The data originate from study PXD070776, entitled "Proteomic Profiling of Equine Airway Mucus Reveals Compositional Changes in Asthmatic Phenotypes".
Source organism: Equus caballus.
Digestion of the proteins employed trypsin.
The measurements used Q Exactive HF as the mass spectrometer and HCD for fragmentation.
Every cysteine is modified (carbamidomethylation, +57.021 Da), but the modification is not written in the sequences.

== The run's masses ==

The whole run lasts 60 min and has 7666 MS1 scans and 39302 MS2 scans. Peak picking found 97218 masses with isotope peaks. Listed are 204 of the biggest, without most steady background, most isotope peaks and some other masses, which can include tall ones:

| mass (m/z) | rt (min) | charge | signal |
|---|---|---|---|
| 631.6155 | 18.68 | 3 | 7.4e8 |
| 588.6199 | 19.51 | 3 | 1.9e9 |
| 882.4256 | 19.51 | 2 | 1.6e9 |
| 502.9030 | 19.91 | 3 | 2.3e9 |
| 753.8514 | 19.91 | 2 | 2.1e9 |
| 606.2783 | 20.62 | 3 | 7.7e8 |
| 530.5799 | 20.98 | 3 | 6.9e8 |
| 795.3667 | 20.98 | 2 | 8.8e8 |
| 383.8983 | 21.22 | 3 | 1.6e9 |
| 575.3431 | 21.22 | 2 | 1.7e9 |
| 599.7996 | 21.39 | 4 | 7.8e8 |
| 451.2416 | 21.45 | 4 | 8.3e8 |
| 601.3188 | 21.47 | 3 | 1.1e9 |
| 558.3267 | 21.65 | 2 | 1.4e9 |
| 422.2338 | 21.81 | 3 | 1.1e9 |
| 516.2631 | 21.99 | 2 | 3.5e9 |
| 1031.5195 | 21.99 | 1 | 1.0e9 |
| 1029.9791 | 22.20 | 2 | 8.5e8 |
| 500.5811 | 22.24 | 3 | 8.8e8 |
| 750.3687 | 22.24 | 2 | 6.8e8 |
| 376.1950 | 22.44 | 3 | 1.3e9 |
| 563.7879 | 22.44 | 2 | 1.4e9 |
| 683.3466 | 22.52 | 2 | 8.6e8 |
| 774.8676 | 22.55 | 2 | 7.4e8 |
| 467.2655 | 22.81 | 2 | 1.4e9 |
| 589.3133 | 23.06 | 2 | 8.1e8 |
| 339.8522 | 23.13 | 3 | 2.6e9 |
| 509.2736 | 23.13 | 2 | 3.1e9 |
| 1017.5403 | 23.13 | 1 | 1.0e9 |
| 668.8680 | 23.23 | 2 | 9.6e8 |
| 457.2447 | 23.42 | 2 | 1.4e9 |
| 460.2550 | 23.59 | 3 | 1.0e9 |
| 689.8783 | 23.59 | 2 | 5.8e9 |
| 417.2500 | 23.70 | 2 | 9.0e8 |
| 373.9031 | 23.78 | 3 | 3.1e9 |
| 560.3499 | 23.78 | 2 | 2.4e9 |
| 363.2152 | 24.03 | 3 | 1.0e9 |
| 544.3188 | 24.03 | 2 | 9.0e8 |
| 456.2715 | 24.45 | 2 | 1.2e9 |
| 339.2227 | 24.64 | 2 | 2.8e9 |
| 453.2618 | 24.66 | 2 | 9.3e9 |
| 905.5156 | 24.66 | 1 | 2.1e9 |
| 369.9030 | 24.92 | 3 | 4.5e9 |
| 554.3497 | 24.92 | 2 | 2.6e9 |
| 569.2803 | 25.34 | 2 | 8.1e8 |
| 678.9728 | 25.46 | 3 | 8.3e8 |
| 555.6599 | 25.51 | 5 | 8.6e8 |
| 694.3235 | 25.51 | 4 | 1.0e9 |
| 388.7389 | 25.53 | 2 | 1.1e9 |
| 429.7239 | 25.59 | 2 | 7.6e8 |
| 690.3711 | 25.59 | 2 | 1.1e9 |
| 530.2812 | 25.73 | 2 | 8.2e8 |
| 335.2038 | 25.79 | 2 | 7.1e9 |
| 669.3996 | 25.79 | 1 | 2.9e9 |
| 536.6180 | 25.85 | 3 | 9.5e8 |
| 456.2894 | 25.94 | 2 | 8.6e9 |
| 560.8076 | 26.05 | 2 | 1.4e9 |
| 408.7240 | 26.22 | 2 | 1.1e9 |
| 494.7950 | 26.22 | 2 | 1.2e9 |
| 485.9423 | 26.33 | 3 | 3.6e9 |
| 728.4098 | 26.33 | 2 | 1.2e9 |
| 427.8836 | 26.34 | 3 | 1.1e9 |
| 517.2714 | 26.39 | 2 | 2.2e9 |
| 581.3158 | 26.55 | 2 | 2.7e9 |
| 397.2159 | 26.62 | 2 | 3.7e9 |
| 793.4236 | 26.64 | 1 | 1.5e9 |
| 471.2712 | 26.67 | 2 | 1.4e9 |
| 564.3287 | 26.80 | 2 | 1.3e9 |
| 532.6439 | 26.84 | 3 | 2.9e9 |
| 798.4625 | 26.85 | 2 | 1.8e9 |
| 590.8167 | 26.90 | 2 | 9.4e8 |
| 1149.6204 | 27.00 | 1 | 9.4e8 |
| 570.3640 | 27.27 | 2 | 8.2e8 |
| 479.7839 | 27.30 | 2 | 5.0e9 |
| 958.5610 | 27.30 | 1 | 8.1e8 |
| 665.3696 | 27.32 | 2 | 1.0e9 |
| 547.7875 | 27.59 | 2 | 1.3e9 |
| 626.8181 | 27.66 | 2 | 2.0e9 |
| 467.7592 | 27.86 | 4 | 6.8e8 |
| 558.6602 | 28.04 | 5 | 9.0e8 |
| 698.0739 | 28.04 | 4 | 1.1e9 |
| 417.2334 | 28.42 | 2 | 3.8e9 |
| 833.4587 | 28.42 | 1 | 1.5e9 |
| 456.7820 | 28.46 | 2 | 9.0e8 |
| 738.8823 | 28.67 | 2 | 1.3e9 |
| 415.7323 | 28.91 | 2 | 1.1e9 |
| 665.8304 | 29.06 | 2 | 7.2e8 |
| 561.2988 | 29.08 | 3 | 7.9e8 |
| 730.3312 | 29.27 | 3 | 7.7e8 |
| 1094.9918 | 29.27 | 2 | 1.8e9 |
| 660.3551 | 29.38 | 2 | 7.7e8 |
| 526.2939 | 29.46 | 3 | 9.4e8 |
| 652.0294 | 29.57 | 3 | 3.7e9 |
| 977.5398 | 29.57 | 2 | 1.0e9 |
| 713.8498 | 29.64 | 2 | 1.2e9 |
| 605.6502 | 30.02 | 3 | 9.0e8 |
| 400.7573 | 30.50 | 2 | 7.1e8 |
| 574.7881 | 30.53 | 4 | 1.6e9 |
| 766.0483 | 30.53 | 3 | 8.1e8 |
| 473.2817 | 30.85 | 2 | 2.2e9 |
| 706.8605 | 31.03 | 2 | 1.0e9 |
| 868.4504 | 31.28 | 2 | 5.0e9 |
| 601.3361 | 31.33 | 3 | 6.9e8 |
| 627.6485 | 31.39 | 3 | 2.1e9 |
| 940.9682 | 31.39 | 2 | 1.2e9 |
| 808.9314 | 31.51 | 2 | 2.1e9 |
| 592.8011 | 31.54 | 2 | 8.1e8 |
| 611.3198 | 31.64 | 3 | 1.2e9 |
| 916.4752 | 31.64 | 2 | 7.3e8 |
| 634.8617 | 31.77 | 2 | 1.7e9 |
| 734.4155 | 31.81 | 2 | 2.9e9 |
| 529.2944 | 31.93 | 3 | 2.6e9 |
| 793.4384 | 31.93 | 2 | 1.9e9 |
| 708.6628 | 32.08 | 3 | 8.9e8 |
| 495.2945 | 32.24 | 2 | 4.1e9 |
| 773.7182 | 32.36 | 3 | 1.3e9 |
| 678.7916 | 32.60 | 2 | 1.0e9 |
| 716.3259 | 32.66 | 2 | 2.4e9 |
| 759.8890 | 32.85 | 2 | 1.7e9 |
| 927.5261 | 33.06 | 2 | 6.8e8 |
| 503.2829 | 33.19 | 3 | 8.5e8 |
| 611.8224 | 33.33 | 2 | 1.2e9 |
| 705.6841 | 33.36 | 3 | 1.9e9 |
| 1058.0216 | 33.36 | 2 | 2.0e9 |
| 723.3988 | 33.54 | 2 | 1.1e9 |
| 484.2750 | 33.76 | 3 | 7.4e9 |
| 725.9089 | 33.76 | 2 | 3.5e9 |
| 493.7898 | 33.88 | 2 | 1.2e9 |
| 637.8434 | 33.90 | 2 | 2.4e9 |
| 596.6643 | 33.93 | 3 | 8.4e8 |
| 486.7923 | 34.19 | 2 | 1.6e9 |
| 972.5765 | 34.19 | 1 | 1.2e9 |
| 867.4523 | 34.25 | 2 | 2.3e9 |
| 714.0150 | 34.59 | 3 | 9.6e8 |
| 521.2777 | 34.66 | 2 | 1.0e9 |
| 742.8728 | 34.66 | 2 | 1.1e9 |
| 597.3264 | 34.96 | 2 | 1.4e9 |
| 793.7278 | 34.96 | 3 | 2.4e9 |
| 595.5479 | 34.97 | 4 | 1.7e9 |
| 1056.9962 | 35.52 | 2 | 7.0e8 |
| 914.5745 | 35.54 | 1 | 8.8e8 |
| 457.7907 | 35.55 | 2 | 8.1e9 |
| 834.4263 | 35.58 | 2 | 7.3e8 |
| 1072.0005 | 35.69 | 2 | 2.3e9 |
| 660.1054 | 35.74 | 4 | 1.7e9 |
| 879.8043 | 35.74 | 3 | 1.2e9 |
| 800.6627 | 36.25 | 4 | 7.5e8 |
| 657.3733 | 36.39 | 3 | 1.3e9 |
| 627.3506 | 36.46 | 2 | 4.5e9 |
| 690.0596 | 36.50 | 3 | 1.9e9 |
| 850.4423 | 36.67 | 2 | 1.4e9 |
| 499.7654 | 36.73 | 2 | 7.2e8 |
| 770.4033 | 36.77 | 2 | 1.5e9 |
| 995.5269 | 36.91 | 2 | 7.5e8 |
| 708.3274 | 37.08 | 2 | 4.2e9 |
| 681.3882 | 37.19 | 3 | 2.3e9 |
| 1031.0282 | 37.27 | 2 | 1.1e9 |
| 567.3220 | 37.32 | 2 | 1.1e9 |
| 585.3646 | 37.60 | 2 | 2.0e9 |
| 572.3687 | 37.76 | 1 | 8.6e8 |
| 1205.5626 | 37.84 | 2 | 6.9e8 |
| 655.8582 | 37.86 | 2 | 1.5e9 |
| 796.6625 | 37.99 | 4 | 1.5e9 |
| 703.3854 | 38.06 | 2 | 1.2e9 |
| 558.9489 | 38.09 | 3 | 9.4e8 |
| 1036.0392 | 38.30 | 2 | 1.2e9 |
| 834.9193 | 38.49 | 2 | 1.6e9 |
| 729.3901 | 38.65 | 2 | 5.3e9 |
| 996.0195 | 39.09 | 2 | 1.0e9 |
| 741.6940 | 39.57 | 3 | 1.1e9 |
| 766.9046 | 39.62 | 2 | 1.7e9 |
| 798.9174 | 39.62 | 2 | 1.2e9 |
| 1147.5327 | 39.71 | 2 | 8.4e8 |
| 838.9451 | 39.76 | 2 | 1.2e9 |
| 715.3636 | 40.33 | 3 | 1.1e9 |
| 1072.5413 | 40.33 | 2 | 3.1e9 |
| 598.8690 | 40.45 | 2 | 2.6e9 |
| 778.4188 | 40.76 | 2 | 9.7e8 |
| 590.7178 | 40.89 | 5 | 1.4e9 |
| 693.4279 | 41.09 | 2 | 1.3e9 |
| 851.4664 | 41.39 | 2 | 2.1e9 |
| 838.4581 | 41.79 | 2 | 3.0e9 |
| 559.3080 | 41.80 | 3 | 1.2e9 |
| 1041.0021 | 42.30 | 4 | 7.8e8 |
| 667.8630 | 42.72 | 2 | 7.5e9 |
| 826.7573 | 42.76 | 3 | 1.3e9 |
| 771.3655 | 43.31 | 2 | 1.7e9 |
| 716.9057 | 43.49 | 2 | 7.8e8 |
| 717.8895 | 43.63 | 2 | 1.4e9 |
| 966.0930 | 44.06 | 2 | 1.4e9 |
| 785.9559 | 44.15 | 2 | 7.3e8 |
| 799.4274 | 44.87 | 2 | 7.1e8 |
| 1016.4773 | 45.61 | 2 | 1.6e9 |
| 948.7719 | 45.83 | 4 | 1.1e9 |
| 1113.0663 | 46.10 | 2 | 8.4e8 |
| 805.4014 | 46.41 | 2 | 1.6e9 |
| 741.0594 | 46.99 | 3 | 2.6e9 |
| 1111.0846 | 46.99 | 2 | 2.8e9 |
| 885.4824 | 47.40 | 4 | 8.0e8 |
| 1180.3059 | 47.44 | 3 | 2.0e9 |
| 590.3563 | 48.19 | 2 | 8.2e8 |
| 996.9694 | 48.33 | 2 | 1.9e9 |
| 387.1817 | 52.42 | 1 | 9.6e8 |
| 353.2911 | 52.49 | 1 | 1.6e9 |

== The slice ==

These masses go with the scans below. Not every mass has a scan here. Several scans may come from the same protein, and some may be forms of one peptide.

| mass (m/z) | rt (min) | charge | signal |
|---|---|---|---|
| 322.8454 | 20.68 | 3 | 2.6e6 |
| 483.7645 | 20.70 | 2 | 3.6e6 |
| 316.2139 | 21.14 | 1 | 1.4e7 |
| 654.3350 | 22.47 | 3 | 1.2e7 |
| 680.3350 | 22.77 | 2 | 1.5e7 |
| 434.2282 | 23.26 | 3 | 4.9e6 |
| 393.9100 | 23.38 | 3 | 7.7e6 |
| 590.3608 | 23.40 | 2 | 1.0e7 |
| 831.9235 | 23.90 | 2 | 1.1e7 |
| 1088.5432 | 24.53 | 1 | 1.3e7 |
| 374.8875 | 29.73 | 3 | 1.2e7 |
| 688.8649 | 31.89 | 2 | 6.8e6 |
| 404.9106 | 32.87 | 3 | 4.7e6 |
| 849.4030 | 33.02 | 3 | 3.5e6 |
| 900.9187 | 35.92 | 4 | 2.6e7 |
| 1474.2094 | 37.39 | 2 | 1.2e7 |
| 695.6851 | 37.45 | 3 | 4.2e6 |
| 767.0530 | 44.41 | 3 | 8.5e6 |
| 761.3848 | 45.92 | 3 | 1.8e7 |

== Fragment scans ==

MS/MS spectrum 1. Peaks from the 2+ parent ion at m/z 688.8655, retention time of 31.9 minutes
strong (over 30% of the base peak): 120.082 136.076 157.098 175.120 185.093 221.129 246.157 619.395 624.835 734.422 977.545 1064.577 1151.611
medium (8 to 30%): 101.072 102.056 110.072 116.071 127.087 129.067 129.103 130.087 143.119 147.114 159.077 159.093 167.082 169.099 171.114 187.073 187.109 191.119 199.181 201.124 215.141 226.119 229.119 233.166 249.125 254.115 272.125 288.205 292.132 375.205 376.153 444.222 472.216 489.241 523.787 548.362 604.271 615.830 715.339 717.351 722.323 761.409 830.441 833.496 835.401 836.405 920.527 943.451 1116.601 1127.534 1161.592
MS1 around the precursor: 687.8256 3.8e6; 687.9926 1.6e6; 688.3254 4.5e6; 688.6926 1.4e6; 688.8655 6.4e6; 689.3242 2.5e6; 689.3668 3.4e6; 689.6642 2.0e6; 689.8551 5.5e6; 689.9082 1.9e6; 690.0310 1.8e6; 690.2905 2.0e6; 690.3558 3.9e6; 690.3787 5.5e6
Suggested sequence: GAPSSGSVDAFIIR (confident, 99%)
Source protein: Cation-independent mannose-6-phosphate receptor (IGF2R, F6VWA8)
Interpreted peaks: 101.072: a2, 120.082: F immonium, 129.067: b2, 157.098: internal PS-CO, 159.077: internal DA-CO, 167.082: internal PS-H2O, 169.099: internal AP, 175.120: y1, 185.093: internal PS, 187.073: internal DA, 187.109: internal SV, 226.119: b3, 254.115: internal PSS-H2O, 272.125: internal PSS, 288.205: y2, 523.787: y10-H2O²⁺, 548.362: y4, 615.830: y12-H2O²⁺, 619.395: y5, 624.835: y12²⁺, 734.422: y6, 833.496: y7, 920.527: y8, 977.545: y9, 1064.577: y10, 1151.611: y11

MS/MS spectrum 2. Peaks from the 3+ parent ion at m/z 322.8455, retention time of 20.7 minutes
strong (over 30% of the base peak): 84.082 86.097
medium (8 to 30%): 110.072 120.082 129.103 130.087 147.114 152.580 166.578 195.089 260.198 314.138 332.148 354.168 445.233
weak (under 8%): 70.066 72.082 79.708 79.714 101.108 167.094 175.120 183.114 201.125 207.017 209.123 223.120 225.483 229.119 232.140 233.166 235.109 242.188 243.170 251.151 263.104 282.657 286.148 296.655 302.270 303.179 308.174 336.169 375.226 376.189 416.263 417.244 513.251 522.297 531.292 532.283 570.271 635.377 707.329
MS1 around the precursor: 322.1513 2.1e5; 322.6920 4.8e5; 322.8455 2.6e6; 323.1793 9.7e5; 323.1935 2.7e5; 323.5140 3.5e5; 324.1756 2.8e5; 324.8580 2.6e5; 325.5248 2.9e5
Suggested sequence: HGHLFDLK (confident, 99%)
Source protein: Cation-independent mannose-6-phosphate receptor (IGF2R, F6VWA8)
Interpreted peaks: 84.082: K-NH3 immonium, 86.097: L/I immonium, 101.108: K immonium, 110.072: H immonium, 120.082: F immonium, 129.103: y1-H2O, 130.087: y1-NH3, 147.114: y1, 166.578: b3²⁺, 167.094: a2, 195.089: b2, 201.125: internal DL-CO, 223.120: b4²⁺, 229.119: internal DL, 235.109: internal FD-CO, 242.188: y2-H2O, 243.170: y2-NH3, 251.151: internal HL, 260.198: y2, 263.104: internal FD, 296.655: b5²⁺, 308.174: internal GHL, 314.138: b3-H2O, 332.148: b3, 354.168: b6²⁺, 375.226: y3, 376.189: internal LFD, 445.233: b4, 513.251: internal HLFD, 522.297: y4, 635.377: y5, 707.329: b6

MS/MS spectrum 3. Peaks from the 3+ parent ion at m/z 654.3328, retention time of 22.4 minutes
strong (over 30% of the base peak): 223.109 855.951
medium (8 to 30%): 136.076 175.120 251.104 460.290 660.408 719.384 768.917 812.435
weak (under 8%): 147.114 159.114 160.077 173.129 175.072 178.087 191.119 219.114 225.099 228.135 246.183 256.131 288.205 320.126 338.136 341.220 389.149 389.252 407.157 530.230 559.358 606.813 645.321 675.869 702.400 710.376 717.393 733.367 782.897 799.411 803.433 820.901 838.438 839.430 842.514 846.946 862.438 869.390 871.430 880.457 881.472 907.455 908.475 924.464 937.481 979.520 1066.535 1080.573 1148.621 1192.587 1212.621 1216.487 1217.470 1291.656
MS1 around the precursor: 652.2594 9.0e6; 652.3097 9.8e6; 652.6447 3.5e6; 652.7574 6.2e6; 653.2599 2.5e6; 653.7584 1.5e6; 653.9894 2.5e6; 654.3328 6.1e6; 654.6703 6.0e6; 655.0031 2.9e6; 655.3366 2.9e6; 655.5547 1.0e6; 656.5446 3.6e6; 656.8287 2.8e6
Suggested sequence: FATGFSHPLTQSAVM[Oxidation]GHR with an M+1 precursor (doubtful, 30%)
Source protein: Essential for reactive oxygen species protein (CYBC1, A0A3Q2IAR6), if the peptide is right
Interpreted peaks: 175.120: y1, 191.119: a2, 219.114: b2, 606.813: y11²⁺, 820.901: y15²⁺, 839.430: y16-CH4SO²⁺, 871.430: y16²⁺, 1148.621: y11-CH4SO, 1212.621: y11

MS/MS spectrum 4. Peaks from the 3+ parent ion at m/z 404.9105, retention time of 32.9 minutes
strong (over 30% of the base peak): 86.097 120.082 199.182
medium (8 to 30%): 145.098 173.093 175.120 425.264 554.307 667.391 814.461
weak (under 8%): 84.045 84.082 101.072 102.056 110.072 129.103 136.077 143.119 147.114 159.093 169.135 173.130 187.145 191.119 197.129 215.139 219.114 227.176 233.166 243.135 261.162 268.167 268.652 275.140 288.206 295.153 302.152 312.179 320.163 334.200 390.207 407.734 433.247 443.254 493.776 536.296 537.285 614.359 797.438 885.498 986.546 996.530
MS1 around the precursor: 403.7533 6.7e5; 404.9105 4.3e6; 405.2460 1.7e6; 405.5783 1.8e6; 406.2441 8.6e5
Suggested sequence: LITAFLELHR (confident, 99%)
Source protein: Essential for reactive oxygen species protein (CYBC1, A0A3Q2IAR6)
Interpreted peaks: 84.045: E-H2O immonium, 86.097: L/I immonium, 102.056: E immonium, 110.072: H immonium, 120.082: F immonium, 145.098: internal TA-CO, 173.093: internal TA, 175.120: y1, 187.145: internal IT-CO, 191.119: internal AF-CO, 197.129: internal IT-H2O, 199.182: a2, 215.139: internal IT, 219.114: internal AF, 227.176: b2, 233.166: internal FL-CO, 243.135: internal LE, 261.162: internal FL, 268.652: y4-H2O²⁺, 295.153: y2-NH3, 302.152: internal TAF-H2O, 312.179: y2, 320.163: internal TAF, 334.200: y5²⁺, 390.207: internal FLE, 407.734: y6²⁺, 425.264: y3, 433.247: internal ITAF, 443.254: y7²⁺, 493.776: y8²⁺, 536.296: y4-H2O, 537.285: y4-NH3, 554.307: y4, 667.391: y5, 797.438: y6-NH3, 814.461: y6, 885.498: y7, 986.546: y8

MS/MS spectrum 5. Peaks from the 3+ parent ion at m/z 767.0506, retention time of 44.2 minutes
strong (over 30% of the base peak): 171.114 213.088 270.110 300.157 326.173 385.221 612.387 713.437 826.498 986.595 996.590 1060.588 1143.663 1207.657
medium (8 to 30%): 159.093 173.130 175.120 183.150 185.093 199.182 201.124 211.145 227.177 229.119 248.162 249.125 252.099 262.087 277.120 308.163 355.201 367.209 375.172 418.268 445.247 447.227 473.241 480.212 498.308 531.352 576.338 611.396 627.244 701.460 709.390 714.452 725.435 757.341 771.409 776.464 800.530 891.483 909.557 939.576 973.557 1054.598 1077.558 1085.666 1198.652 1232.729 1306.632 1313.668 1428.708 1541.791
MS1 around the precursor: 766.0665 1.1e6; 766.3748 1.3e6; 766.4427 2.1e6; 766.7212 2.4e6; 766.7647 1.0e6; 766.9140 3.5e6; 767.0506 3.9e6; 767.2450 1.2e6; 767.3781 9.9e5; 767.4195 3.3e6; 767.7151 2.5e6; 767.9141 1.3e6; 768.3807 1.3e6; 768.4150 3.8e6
Suggested sequence: DGPLNM[Oxidation]ILDDGSDLTNLIHTK with an M+1 precursor (fairly confident, 90%) / DGPLN[Deamidated]M[Oxidation]ILDDGSDLTNLIHTK (doubtful, 5%)
Source protein: Adenosylhomocysteinase (F6VIG9)
Interpreted peaks under the best match: 248.162: y2, 252.099: b3-H2O, 270.110: b3, 367.209: y3-H2O, 385.221: y3, 480.212: b5-NH3, 498.308: y4, 611.396: y5, 627.244: b6-NH3, 725.435: y6, 771.409: y14²⁺, 939.576: y8, 1054.598: y9, 1198.652: y11, 1313.668: y12, 1428.708: y13, 1541.791: y14

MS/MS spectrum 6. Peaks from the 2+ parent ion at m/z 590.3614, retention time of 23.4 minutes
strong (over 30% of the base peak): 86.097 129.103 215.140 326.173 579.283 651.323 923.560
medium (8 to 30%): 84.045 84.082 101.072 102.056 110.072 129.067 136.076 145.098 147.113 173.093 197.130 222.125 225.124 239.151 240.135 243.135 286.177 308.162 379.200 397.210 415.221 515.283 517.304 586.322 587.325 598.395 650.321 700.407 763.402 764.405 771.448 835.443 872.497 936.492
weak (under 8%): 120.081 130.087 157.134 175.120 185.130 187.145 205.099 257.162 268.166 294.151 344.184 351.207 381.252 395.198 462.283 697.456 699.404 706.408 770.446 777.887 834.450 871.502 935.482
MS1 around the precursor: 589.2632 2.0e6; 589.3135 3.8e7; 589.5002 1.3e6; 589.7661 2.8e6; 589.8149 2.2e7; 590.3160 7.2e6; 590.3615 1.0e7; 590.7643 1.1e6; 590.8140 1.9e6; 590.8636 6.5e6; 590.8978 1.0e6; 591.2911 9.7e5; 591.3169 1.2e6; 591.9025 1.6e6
Suggested sequence: KQPEVPGLLAK (fairly confident, 90%)
Source protein: Niban apoptosis regulator 1 (NIBAN1, A0A9L0THA7)
Interpreted peaks: 84.045: E-H2O immonium, 84.082: K-NH3 immonium, 86.097: L/I immonium, 101.072: Q immonium, 102.056: E immonium, 129.103: y1-H2O, 130.087: y1-NH3, 147.113: y1, 239.151: b2-H2O, 240.135: b2-NH3, 257.162: b2, 462.283: y9²⁺, 517.304: b10²⁺, 598.395: y6, 923.560: y9
Likely interfering peptide: EITALAPSTM[Oxidation]K, 2+, precursor 589.31. Ions: 243.135: b2, 294.151: y2, 344.184: b3, 395.198: y3, 415.221: b4, 579.283: y5, 650.321: y6, 763.402: y7

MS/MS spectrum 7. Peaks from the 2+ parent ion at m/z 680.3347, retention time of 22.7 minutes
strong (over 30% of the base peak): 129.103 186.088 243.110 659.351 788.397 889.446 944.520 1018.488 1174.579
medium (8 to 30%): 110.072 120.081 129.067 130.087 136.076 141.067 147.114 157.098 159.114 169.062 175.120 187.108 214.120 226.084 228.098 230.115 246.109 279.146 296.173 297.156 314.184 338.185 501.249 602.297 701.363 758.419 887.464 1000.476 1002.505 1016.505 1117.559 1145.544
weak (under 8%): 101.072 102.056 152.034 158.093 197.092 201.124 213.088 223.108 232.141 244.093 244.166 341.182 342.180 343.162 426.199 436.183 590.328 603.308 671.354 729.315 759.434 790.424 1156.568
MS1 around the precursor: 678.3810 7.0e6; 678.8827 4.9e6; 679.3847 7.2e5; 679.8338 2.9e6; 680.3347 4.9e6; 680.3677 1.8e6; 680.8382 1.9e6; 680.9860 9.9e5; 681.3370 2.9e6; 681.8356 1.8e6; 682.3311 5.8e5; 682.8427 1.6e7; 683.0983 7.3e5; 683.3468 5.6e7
Suggested sequence: GQGVETSVTYYR (confident, 99%)
Source protein: Cytochrome b5 (CYB5B, F7CC72)
Interpreted peaks: 101.072: Q immonium, 102.056: E immonium, 129.103: internal GV-CO, 136.076: Y immonium, 157.098: internal GV, 158.093: a2, 159.114: internal SV-CO, 169.062: b2-NH3, 175.120: y1, 186.088: b2, 187.108: internal SV, 201.124: internal VT, 226.084: b3-NH3, 243.110: b3, 314.184: a4, 338.185: y2, 342.180: b4, 501.249: y3, 602.297: y4, 701.363: y5, 788.397: y6, 889.446: y7, 1000.476: y8-H2O, 1018.488: y8, 1117.559: y9, 1156.568: y10-H2O, 1174.579: y10

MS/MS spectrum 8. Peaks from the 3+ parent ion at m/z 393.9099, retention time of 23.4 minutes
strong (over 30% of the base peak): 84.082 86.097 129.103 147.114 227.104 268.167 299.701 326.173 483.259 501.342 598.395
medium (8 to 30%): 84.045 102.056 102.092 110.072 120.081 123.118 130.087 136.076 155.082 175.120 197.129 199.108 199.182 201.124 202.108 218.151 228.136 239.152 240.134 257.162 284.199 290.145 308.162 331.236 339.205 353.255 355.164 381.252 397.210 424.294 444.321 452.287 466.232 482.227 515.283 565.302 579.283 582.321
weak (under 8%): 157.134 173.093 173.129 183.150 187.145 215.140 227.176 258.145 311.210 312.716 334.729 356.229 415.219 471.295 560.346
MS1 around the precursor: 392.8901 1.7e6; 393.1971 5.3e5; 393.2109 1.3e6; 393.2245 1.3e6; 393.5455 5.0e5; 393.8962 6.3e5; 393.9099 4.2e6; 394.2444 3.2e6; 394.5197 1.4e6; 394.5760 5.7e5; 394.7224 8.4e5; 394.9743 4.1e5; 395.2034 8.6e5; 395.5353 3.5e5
Same neutral mass as scan 6, at another charge and at about the same time. The peaks in common include that scan's b2, y1 and y6.
Suggested sequence: KQPEVPGLLAK (confident, 99%)
Source protein: Niban apoptosis regulator 1 (NIBAN1, A0A9L0THA7)
Interpreted peaks: 84.045: E-H2O immonium, 84.082: K-NH3 immonium, 86.097: L/I immonium, 102.056: E immonium, 129.103: y1-H2O, 130.087: y1-NH3, 147.114: y1, 155.082: internal PG, 197.129: internal VP, 199.108: internal PE-CO, 199.182: internal LL-CO, 201.124: y2-NH3, 218.151: y2, 227.104: internal PE, 227.176: internal LL, 239.152: b2-H2O, 240.134: b2-NH3, 257.162: b2, 268.167: internal PGL, 284.199: internal GLL, 299.701: y6²⁺, 308.162: internal PEV-H2O, 326.173: internal PEV, 331.236: y3, 355.164: internal QPE, 381.252: internal PGLL, 444.321: y4, 452.287: internal PGLLA, 466.232: b4-NH3, 483.259: b4, 501.342: y5, 565.302: b5-NH3, 582.321: b5, 598.395: y6

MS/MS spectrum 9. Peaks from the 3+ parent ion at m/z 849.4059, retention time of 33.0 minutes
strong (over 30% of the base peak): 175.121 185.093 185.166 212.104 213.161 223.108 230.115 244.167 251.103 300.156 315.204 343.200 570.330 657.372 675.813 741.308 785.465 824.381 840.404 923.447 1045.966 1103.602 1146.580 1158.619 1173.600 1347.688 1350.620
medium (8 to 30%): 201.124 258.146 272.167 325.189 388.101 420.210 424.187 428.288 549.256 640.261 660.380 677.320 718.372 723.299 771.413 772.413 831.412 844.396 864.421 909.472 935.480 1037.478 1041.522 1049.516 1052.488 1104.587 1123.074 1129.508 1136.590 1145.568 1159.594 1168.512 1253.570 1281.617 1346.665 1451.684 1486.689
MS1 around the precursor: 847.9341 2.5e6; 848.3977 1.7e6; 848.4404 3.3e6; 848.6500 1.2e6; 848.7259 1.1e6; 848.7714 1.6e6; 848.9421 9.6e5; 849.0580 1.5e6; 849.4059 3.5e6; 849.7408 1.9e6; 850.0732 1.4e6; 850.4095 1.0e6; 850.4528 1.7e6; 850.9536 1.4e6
Suggested sequence: ASAILPGGPDSETPSNEVFQESGEK (confident, 99%)
Source protein: Niban apoptosis regulator 1 (NIBAN1, A0A9L0THA7)
Interpreted peaks: 212.104: b3-H2O, 230.115: b3, 258.146: y2-H2O, 315.204: a4, 325.189: b4-H2O, 343.200: b4, 420.210: y4, 424.187: internal PGGPD, 549.256: y5, 675.813: y12²⁺, 677.320: y6, 824.381: y7, 923.447: y8, 1045.966: y20²⁺, 1052.488: y9, 1253.570: y11, 1350.620: y12, 1451.684: y13

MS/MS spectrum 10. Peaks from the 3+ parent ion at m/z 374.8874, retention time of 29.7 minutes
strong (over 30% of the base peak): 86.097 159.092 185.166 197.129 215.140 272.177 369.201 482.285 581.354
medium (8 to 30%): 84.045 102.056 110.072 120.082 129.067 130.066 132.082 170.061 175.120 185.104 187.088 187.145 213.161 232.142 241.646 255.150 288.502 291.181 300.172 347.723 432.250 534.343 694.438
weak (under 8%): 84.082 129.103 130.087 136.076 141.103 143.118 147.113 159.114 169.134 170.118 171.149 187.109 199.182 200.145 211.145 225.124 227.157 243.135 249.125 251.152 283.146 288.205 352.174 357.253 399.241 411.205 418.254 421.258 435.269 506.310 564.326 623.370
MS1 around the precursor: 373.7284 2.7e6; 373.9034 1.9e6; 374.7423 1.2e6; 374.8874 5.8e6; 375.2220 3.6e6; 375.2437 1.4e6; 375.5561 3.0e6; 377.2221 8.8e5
Suggested sequence: EIWLVIHGR (confident, 99%)
Source protein: Cytochrome b5 (CYB5B, F7CC72)
Interpreted peaks: 84.045: E-H2O immonium, 86.097: L/I immonium, 102.056: a1, 110.072: H immonium, 159.092: W immonium, 175.120: y1, 185.104: y3²⁺, 185.166: internal LV-CO, 213.161: internal LV, 215.140: a2, 225.124: b2-H2O, 232.142: y2, 241.646: y4²⁺, 243.135: b2, 251.152: internal IH, 272.177: internal IW-CO, 291.181: y5²⁺, 300.172: internal IW, 347.723: y6²⁺, 352.174: y3-NH3, 369.201: y3, 399.241: internal WLV, 411.205: b3-H2O, 432.250: y7-NH3²⁺, 482.285: y4, 564.326: y5-NH3, 581.354: y5, 694.438: y6

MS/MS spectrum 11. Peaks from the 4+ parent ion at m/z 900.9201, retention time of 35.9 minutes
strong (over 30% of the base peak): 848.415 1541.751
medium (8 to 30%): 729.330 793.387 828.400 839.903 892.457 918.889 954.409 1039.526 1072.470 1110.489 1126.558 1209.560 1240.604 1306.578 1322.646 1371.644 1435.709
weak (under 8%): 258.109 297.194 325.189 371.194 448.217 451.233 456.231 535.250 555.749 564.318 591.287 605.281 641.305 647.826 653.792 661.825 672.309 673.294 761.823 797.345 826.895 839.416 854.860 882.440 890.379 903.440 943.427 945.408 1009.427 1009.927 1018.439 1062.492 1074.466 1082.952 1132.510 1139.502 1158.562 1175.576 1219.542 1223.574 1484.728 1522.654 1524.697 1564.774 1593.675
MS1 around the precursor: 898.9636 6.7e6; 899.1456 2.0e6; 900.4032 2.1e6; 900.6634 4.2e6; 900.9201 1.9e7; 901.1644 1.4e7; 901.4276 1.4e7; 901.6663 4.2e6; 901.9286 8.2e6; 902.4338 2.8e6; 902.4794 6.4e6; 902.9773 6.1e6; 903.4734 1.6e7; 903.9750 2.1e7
Suggested sequence: FLNEHPGGEEVLLEQAGADASESFEDVGHSSDAR with an M+1 precursor (confident, 99%)
Source protein: Cytochrome b5 (CYB5B, F7CC72)
Interpreted peaks: 258.109: internal EQ, 371.194: internal LEQ, 448.217: y4, 535.250: y5, 555.749: b10²⁺, 605.281: b11²⁺, 641.305: b5, 653.792: y12²⁺, 661.825: b12²⁺, 672.309: y6, 729.330: y7, 761.823: y14²⁺, 797.345: y15²⁺, 828.400: y8, 854.860: y16²⁺, 882.440: b16²⁺, 890.379: y17²⁺, 918.889: y18²⁺, 943.427: y9, 945.408: y19-H2O²⁺, 954.409: y19²⁺, 1009.427: y20-H2O²⁺, 1009.927: y20-NH3²⁺, 1018.439: y20²⁺, 1072.470: y10, 1082.952: y21²⁺, 1110.489: b10, 1139.502: y22²⁺, 1209.560: b11, 1219.542: y11, 1306.578: y12, 1322.646: b12, 1522.654: y14, 1524.697: b29-NH3²⁺, 1564.774: b14, 1593.675: y15

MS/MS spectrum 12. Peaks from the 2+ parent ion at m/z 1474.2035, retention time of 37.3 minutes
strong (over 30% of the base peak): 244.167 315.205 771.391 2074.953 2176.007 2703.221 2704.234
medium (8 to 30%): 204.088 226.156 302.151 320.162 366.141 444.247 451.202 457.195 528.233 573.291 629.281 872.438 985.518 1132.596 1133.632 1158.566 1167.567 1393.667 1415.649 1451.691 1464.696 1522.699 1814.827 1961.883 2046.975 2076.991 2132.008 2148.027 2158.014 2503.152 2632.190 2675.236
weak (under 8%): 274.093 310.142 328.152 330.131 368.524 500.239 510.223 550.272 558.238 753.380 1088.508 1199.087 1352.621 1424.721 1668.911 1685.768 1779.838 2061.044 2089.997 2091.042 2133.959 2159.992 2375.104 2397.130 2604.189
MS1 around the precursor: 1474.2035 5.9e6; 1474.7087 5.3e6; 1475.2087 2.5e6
Suggested sequence: unassigned

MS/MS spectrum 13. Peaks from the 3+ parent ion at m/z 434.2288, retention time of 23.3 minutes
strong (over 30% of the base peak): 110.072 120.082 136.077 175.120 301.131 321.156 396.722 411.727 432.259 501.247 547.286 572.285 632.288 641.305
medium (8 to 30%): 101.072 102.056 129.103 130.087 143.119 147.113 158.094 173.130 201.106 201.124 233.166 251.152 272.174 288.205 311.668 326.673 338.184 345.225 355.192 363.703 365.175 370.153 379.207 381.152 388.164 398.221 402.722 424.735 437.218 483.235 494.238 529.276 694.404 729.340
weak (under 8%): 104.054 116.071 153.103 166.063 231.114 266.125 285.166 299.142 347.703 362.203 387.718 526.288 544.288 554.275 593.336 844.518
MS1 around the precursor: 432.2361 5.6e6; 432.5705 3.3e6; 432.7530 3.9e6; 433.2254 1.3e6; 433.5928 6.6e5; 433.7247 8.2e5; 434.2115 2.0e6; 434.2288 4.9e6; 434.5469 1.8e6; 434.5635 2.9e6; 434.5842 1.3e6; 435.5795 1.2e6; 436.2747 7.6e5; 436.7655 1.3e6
Suggested sequence: FLHQDIDSGLR (confident, 99%)
Source protein: Cation-independent mannose-6-phosphate receptor (IGF2R, F6VWA8)
Interpreted peaks: 101.072: Q immonium, 110.072: H immonium, 120.082: F immonium, 158.094: y1-NH3, 175.120: y1, 233.166: a2, 288.205: y2, 321.156: b5²⁺, 345.225: y3, 381.152: internal HQD, 398.221: b3, 432.259: y4, 494.238: internal LHQD, 529.276: y5-H2O, 547.286: y5, 641.305: b5

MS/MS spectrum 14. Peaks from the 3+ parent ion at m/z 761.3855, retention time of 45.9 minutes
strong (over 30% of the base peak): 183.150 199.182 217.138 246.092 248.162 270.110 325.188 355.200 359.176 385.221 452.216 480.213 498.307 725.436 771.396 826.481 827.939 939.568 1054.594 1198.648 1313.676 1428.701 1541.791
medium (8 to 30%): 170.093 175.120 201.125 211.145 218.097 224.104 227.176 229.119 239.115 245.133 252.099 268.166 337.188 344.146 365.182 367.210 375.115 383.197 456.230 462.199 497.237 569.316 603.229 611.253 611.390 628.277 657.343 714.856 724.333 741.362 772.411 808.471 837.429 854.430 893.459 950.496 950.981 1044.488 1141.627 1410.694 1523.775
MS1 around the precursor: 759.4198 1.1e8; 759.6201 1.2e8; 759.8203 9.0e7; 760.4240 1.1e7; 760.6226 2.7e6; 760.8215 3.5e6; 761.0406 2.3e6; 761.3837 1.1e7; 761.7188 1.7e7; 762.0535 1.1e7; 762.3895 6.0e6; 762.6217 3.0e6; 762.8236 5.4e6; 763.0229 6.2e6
Suggested sequence: DGPLNMILDDGSDLTNLIHTK (confident, 99%)
Source protein: Adenosylhomocysteinase (F6VIG9)
Interpreted peaks: 183.150: internal PL-CO, 199.182: internal IL-CO, 201.125: internal LD-CO, 211.145: internal PL, 217.138: internal MI-CO, 218.097: internal NM-CO, 227.176: internal IL, 229.119: internal LD, 239.115: internal HT, 245.133: internal MI, 246.092: internal NM, 248.162: y2, 252.099: b3-H2O, 268.166: internal GPL, 270.110: b3, 325.188: internal PLN, 344.146: internal LDD, 355.200: a4, 359.176: internal LNM, 365.182: b4-H2O, 367.210: y3-H2O, 375.115: internal DDGS, 383.197: b4, 385.221: y3, 456.230: internal PLNM, 480.213: b5-NH3, 497.237: b5, 498.307: y4, 569.316: internal PLNMI, 611.253: b6-NH3, 611.390: y5, 628.277: b6, 657.343: y12²⁺, 714.856: y13²⁺, 724.333: b7-NH3, 725.436: y6, 741.362: b7, 771.396: y14²⁺, 808.471: y7-H2O, 826.481: y7, 827.939: y15²⁺, 837.429: b8-NH3, 893.459: y16²⁺, 939.568: y8, 1054.594: y9, 1141.627: y10, 1198.648: y11, 1313.676: y12, 1410.694: y13-H2O, 1428.701: y13, 1523.775: y14-H2O, 1541.791: y14

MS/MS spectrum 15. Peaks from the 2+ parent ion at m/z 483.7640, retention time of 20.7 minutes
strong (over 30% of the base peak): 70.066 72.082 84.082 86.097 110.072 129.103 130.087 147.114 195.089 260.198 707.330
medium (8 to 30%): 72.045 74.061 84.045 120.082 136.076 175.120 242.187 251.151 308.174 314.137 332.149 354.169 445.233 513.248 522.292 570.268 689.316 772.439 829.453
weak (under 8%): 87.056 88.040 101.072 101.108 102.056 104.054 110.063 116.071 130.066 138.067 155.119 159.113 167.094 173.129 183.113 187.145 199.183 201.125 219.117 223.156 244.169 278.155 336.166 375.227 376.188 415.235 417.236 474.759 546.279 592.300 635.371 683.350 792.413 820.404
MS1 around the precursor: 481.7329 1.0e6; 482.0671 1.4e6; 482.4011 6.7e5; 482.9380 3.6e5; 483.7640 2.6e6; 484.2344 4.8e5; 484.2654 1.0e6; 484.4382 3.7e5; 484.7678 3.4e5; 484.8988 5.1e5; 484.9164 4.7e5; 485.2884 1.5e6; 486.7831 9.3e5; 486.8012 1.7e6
Same neutral mass as scan 2, at another charge and at about the same time. Shared peaks include scan 2's b3, b4, b6, b6²⁺, y1, y2, y3 and y4.
Suggested sequence: HGHLFDLK (confident, 99%)
Source protein: Cation-independent mannose-6-phosphate receptor (IGF2R, F6VWA8)
Interpreted peaks: 84.082: K-NH3 immonium, 86.097: L/I immonium, 88.040: D immonium, 101.108: K immonium, 110.072: H immonium, 120.082: F immonium, 129.103: y1-H2O, 130.087: y1-NH3, 147.114: y1, 167.094: a2, 195.089: b2, 223.156: internal HL-CO, 242.187: y2-H2O, 251.151: internal HL, 260.198: y2, 308.174: internal GHL, 314.137: b3-H2O, 332.149: b3, 354.169: b6²⁺, 375.227: y3, 376.188: internal LFD, 415.235: y7²⁺, 417.236: a4, 445.233: b4, 474.759: parent-H2O²⁺, 513.248: internal HLFD, 522.292: y4, 592.300: b5, 689.316: b6-H2O, 707.330: b6, 772.439: y6, 820.404: b7, 829.453: y7

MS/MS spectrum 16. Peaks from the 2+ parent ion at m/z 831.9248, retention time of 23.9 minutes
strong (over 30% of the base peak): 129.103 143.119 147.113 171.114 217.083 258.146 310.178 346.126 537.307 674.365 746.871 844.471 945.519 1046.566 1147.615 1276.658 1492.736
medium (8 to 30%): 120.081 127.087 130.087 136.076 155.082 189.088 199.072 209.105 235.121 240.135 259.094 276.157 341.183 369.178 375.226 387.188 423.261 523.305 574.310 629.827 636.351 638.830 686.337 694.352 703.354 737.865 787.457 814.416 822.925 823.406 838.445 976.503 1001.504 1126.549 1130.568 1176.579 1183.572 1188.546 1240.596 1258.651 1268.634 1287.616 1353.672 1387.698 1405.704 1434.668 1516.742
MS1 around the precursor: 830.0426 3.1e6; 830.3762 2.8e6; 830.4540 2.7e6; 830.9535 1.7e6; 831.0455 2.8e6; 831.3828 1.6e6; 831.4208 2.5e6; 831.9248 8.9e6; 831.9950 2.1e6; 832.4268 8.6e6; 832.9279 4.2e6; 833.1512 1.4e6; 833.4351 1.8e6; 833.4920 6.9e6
Suggested sequence: GISEETTTGIHNLYK (confident, 99%)
Source protein: Adenosylhomocysteinase (F6VIG9)
Interpreted peaks: 129.103: y1-H2O, 130.087: y1-NH3, 136.076: Y immonium, 143.119: a2, 147.113: y1, 171.114: b2, 189.088: internal SE-CO, 199.072: internal SE-H2O, 217.083: internal SE, 240.135: b3-H2O, 258.146: b3, 259.094: internal EE, 310.178: y2, 346.126: internal SEE, 369.178: b4-H2O, 387.188: b4, 423.261: y3, 537.307: y4, 574.310: y10²⁺, 629.827: y11-H2O²⁺, 638.830: y11²⁺, 674.365: y5, 694.352: y12-H2O²⁺, 703.354: y12²⁺, 737.865: y13-H2O²⁺, 746.871: y13²⁺, 787.457: y6, 822.925: parent-H2O²⁺, 823.406: parent-NH3²⁺, 844.471: y7, 945.519: y8, 1046.566: y9, 1126.549: b11, 1147.615: y10, 1240.596: b12, 1258.651: y11-H2O, 1276.658: y11, 1353.672: b13, 1387.698: y12-H2O, 1405.704: y12, 1492.736: y13, 1516.742: b14

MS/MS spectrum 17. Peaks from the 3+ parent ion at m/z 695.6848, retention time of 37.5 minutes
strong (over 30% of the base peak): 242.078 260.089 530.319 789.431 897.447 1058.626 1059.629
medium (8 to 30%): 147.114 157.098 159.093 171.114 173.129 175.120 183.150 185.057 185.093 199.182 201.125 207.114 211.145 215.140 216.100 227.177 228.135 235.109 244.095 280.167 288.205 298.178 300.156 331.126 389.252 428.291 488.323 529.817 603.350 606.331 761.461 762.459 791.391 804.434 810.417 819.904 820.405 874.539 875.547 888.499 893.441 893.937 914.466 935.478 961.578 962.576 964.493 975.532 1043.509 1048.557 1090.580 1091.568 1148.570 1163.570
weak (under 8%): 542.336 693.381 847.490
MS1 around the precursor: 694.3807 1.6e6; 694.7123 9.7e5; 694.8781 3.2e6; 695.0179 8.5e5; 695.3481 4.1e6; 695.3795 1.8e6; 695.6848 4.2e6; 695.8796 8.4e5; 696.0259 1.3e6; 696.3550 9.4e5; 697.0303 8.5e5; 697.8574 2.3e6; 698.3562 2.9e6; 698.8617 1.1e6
Suggested sequence: unassigned

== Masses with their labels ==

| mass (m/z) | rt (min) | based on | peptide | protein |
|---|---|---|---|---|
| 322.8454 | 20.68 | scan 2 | HGHLFDLK | IGF2R |
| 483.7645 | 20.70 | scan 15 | HGHLFDLK | IGF2R |
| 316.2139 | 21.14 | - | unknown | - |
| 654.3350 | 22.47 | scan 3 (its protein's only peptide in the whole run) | FATGFSHPLTQSAVM[Oxidation]GHR with an M+1 precursor (only a guess) | CYBC1, if the peptide is right (rests on one peptide) |
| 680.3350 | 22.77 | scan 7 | GQGVETSVTYYR | CYB5B |
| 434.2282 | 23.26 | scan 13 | FLHQDIDSGLR | IGF2R |
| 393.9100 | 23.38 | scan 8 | KQPEVPGLLAK | NIBAN1 |
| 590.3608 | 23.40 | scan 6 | KQPEVPGLLAK | NIBAN1 |
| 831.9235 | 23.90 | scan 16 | GISEETTTGIHNLYK | Adenosylhomocysteinase (F6VIG9) |
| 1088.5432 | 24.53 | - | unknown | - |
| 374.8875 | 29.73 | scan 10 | EIWLVIHGR | CYB5B |
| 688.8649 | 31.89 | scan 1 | GAPSSGSVDAFIIR | IGF2R |
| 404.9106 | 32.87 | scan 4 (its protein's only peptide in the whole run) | LITAFLELHR | CYBC1 (rests on one peptide) |
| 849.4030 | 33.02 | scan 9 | ASAILPGGPDSETPSNEVFQESGEK | NIBAN1 |
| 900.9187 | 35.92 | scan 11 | FLNEHPGGEEVLLEQAGADASESFEDVGHSSDAR with an M+1 precursor | CYB5B |
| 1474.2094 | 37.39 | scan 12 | unknown | - |
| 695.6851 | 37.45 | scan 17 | unknown | - |
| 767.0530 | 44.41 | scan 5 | DGPLNM[Oxidation]ILDDGSDLTNLIHTK with an M+1 precursor | Adenosylhomocysteinase (F6VIG9) |
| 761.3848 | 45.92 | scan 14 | DGPLNMILDDGSDLTNLIHTK | Adenosylhomocysteinase (F6VIG9) |

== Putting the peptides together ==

- Scans 1, 2, 13 and 15: 3 peptides of Cation-independent mannose-6-phosphate receptor (IGF2R, F6VWA8). These scans cover residues 1005-1018, 1032-1042 and 1213-1220 of its 2472 residues.
- Scans 5, 14 and 16: 2 peptides of Adenosylhomocysteinase (F6VIG9). These scans cover residues 122-142 and 152-166 of its 421 residues.
- Scans 6, 8 and 9: 2 peptides of Niban apoptosis regulator 1 (NIBAN1, A0A9L0THA7). These scans cover residues 601-636 of its 937 residues.
- Scans 7, 10 and 11: 3 peptides of Cytochrome b5 (CYB5B, F7CC72). These scans cover residues 13-24, 36-44 and 51-84 of its 145 residues.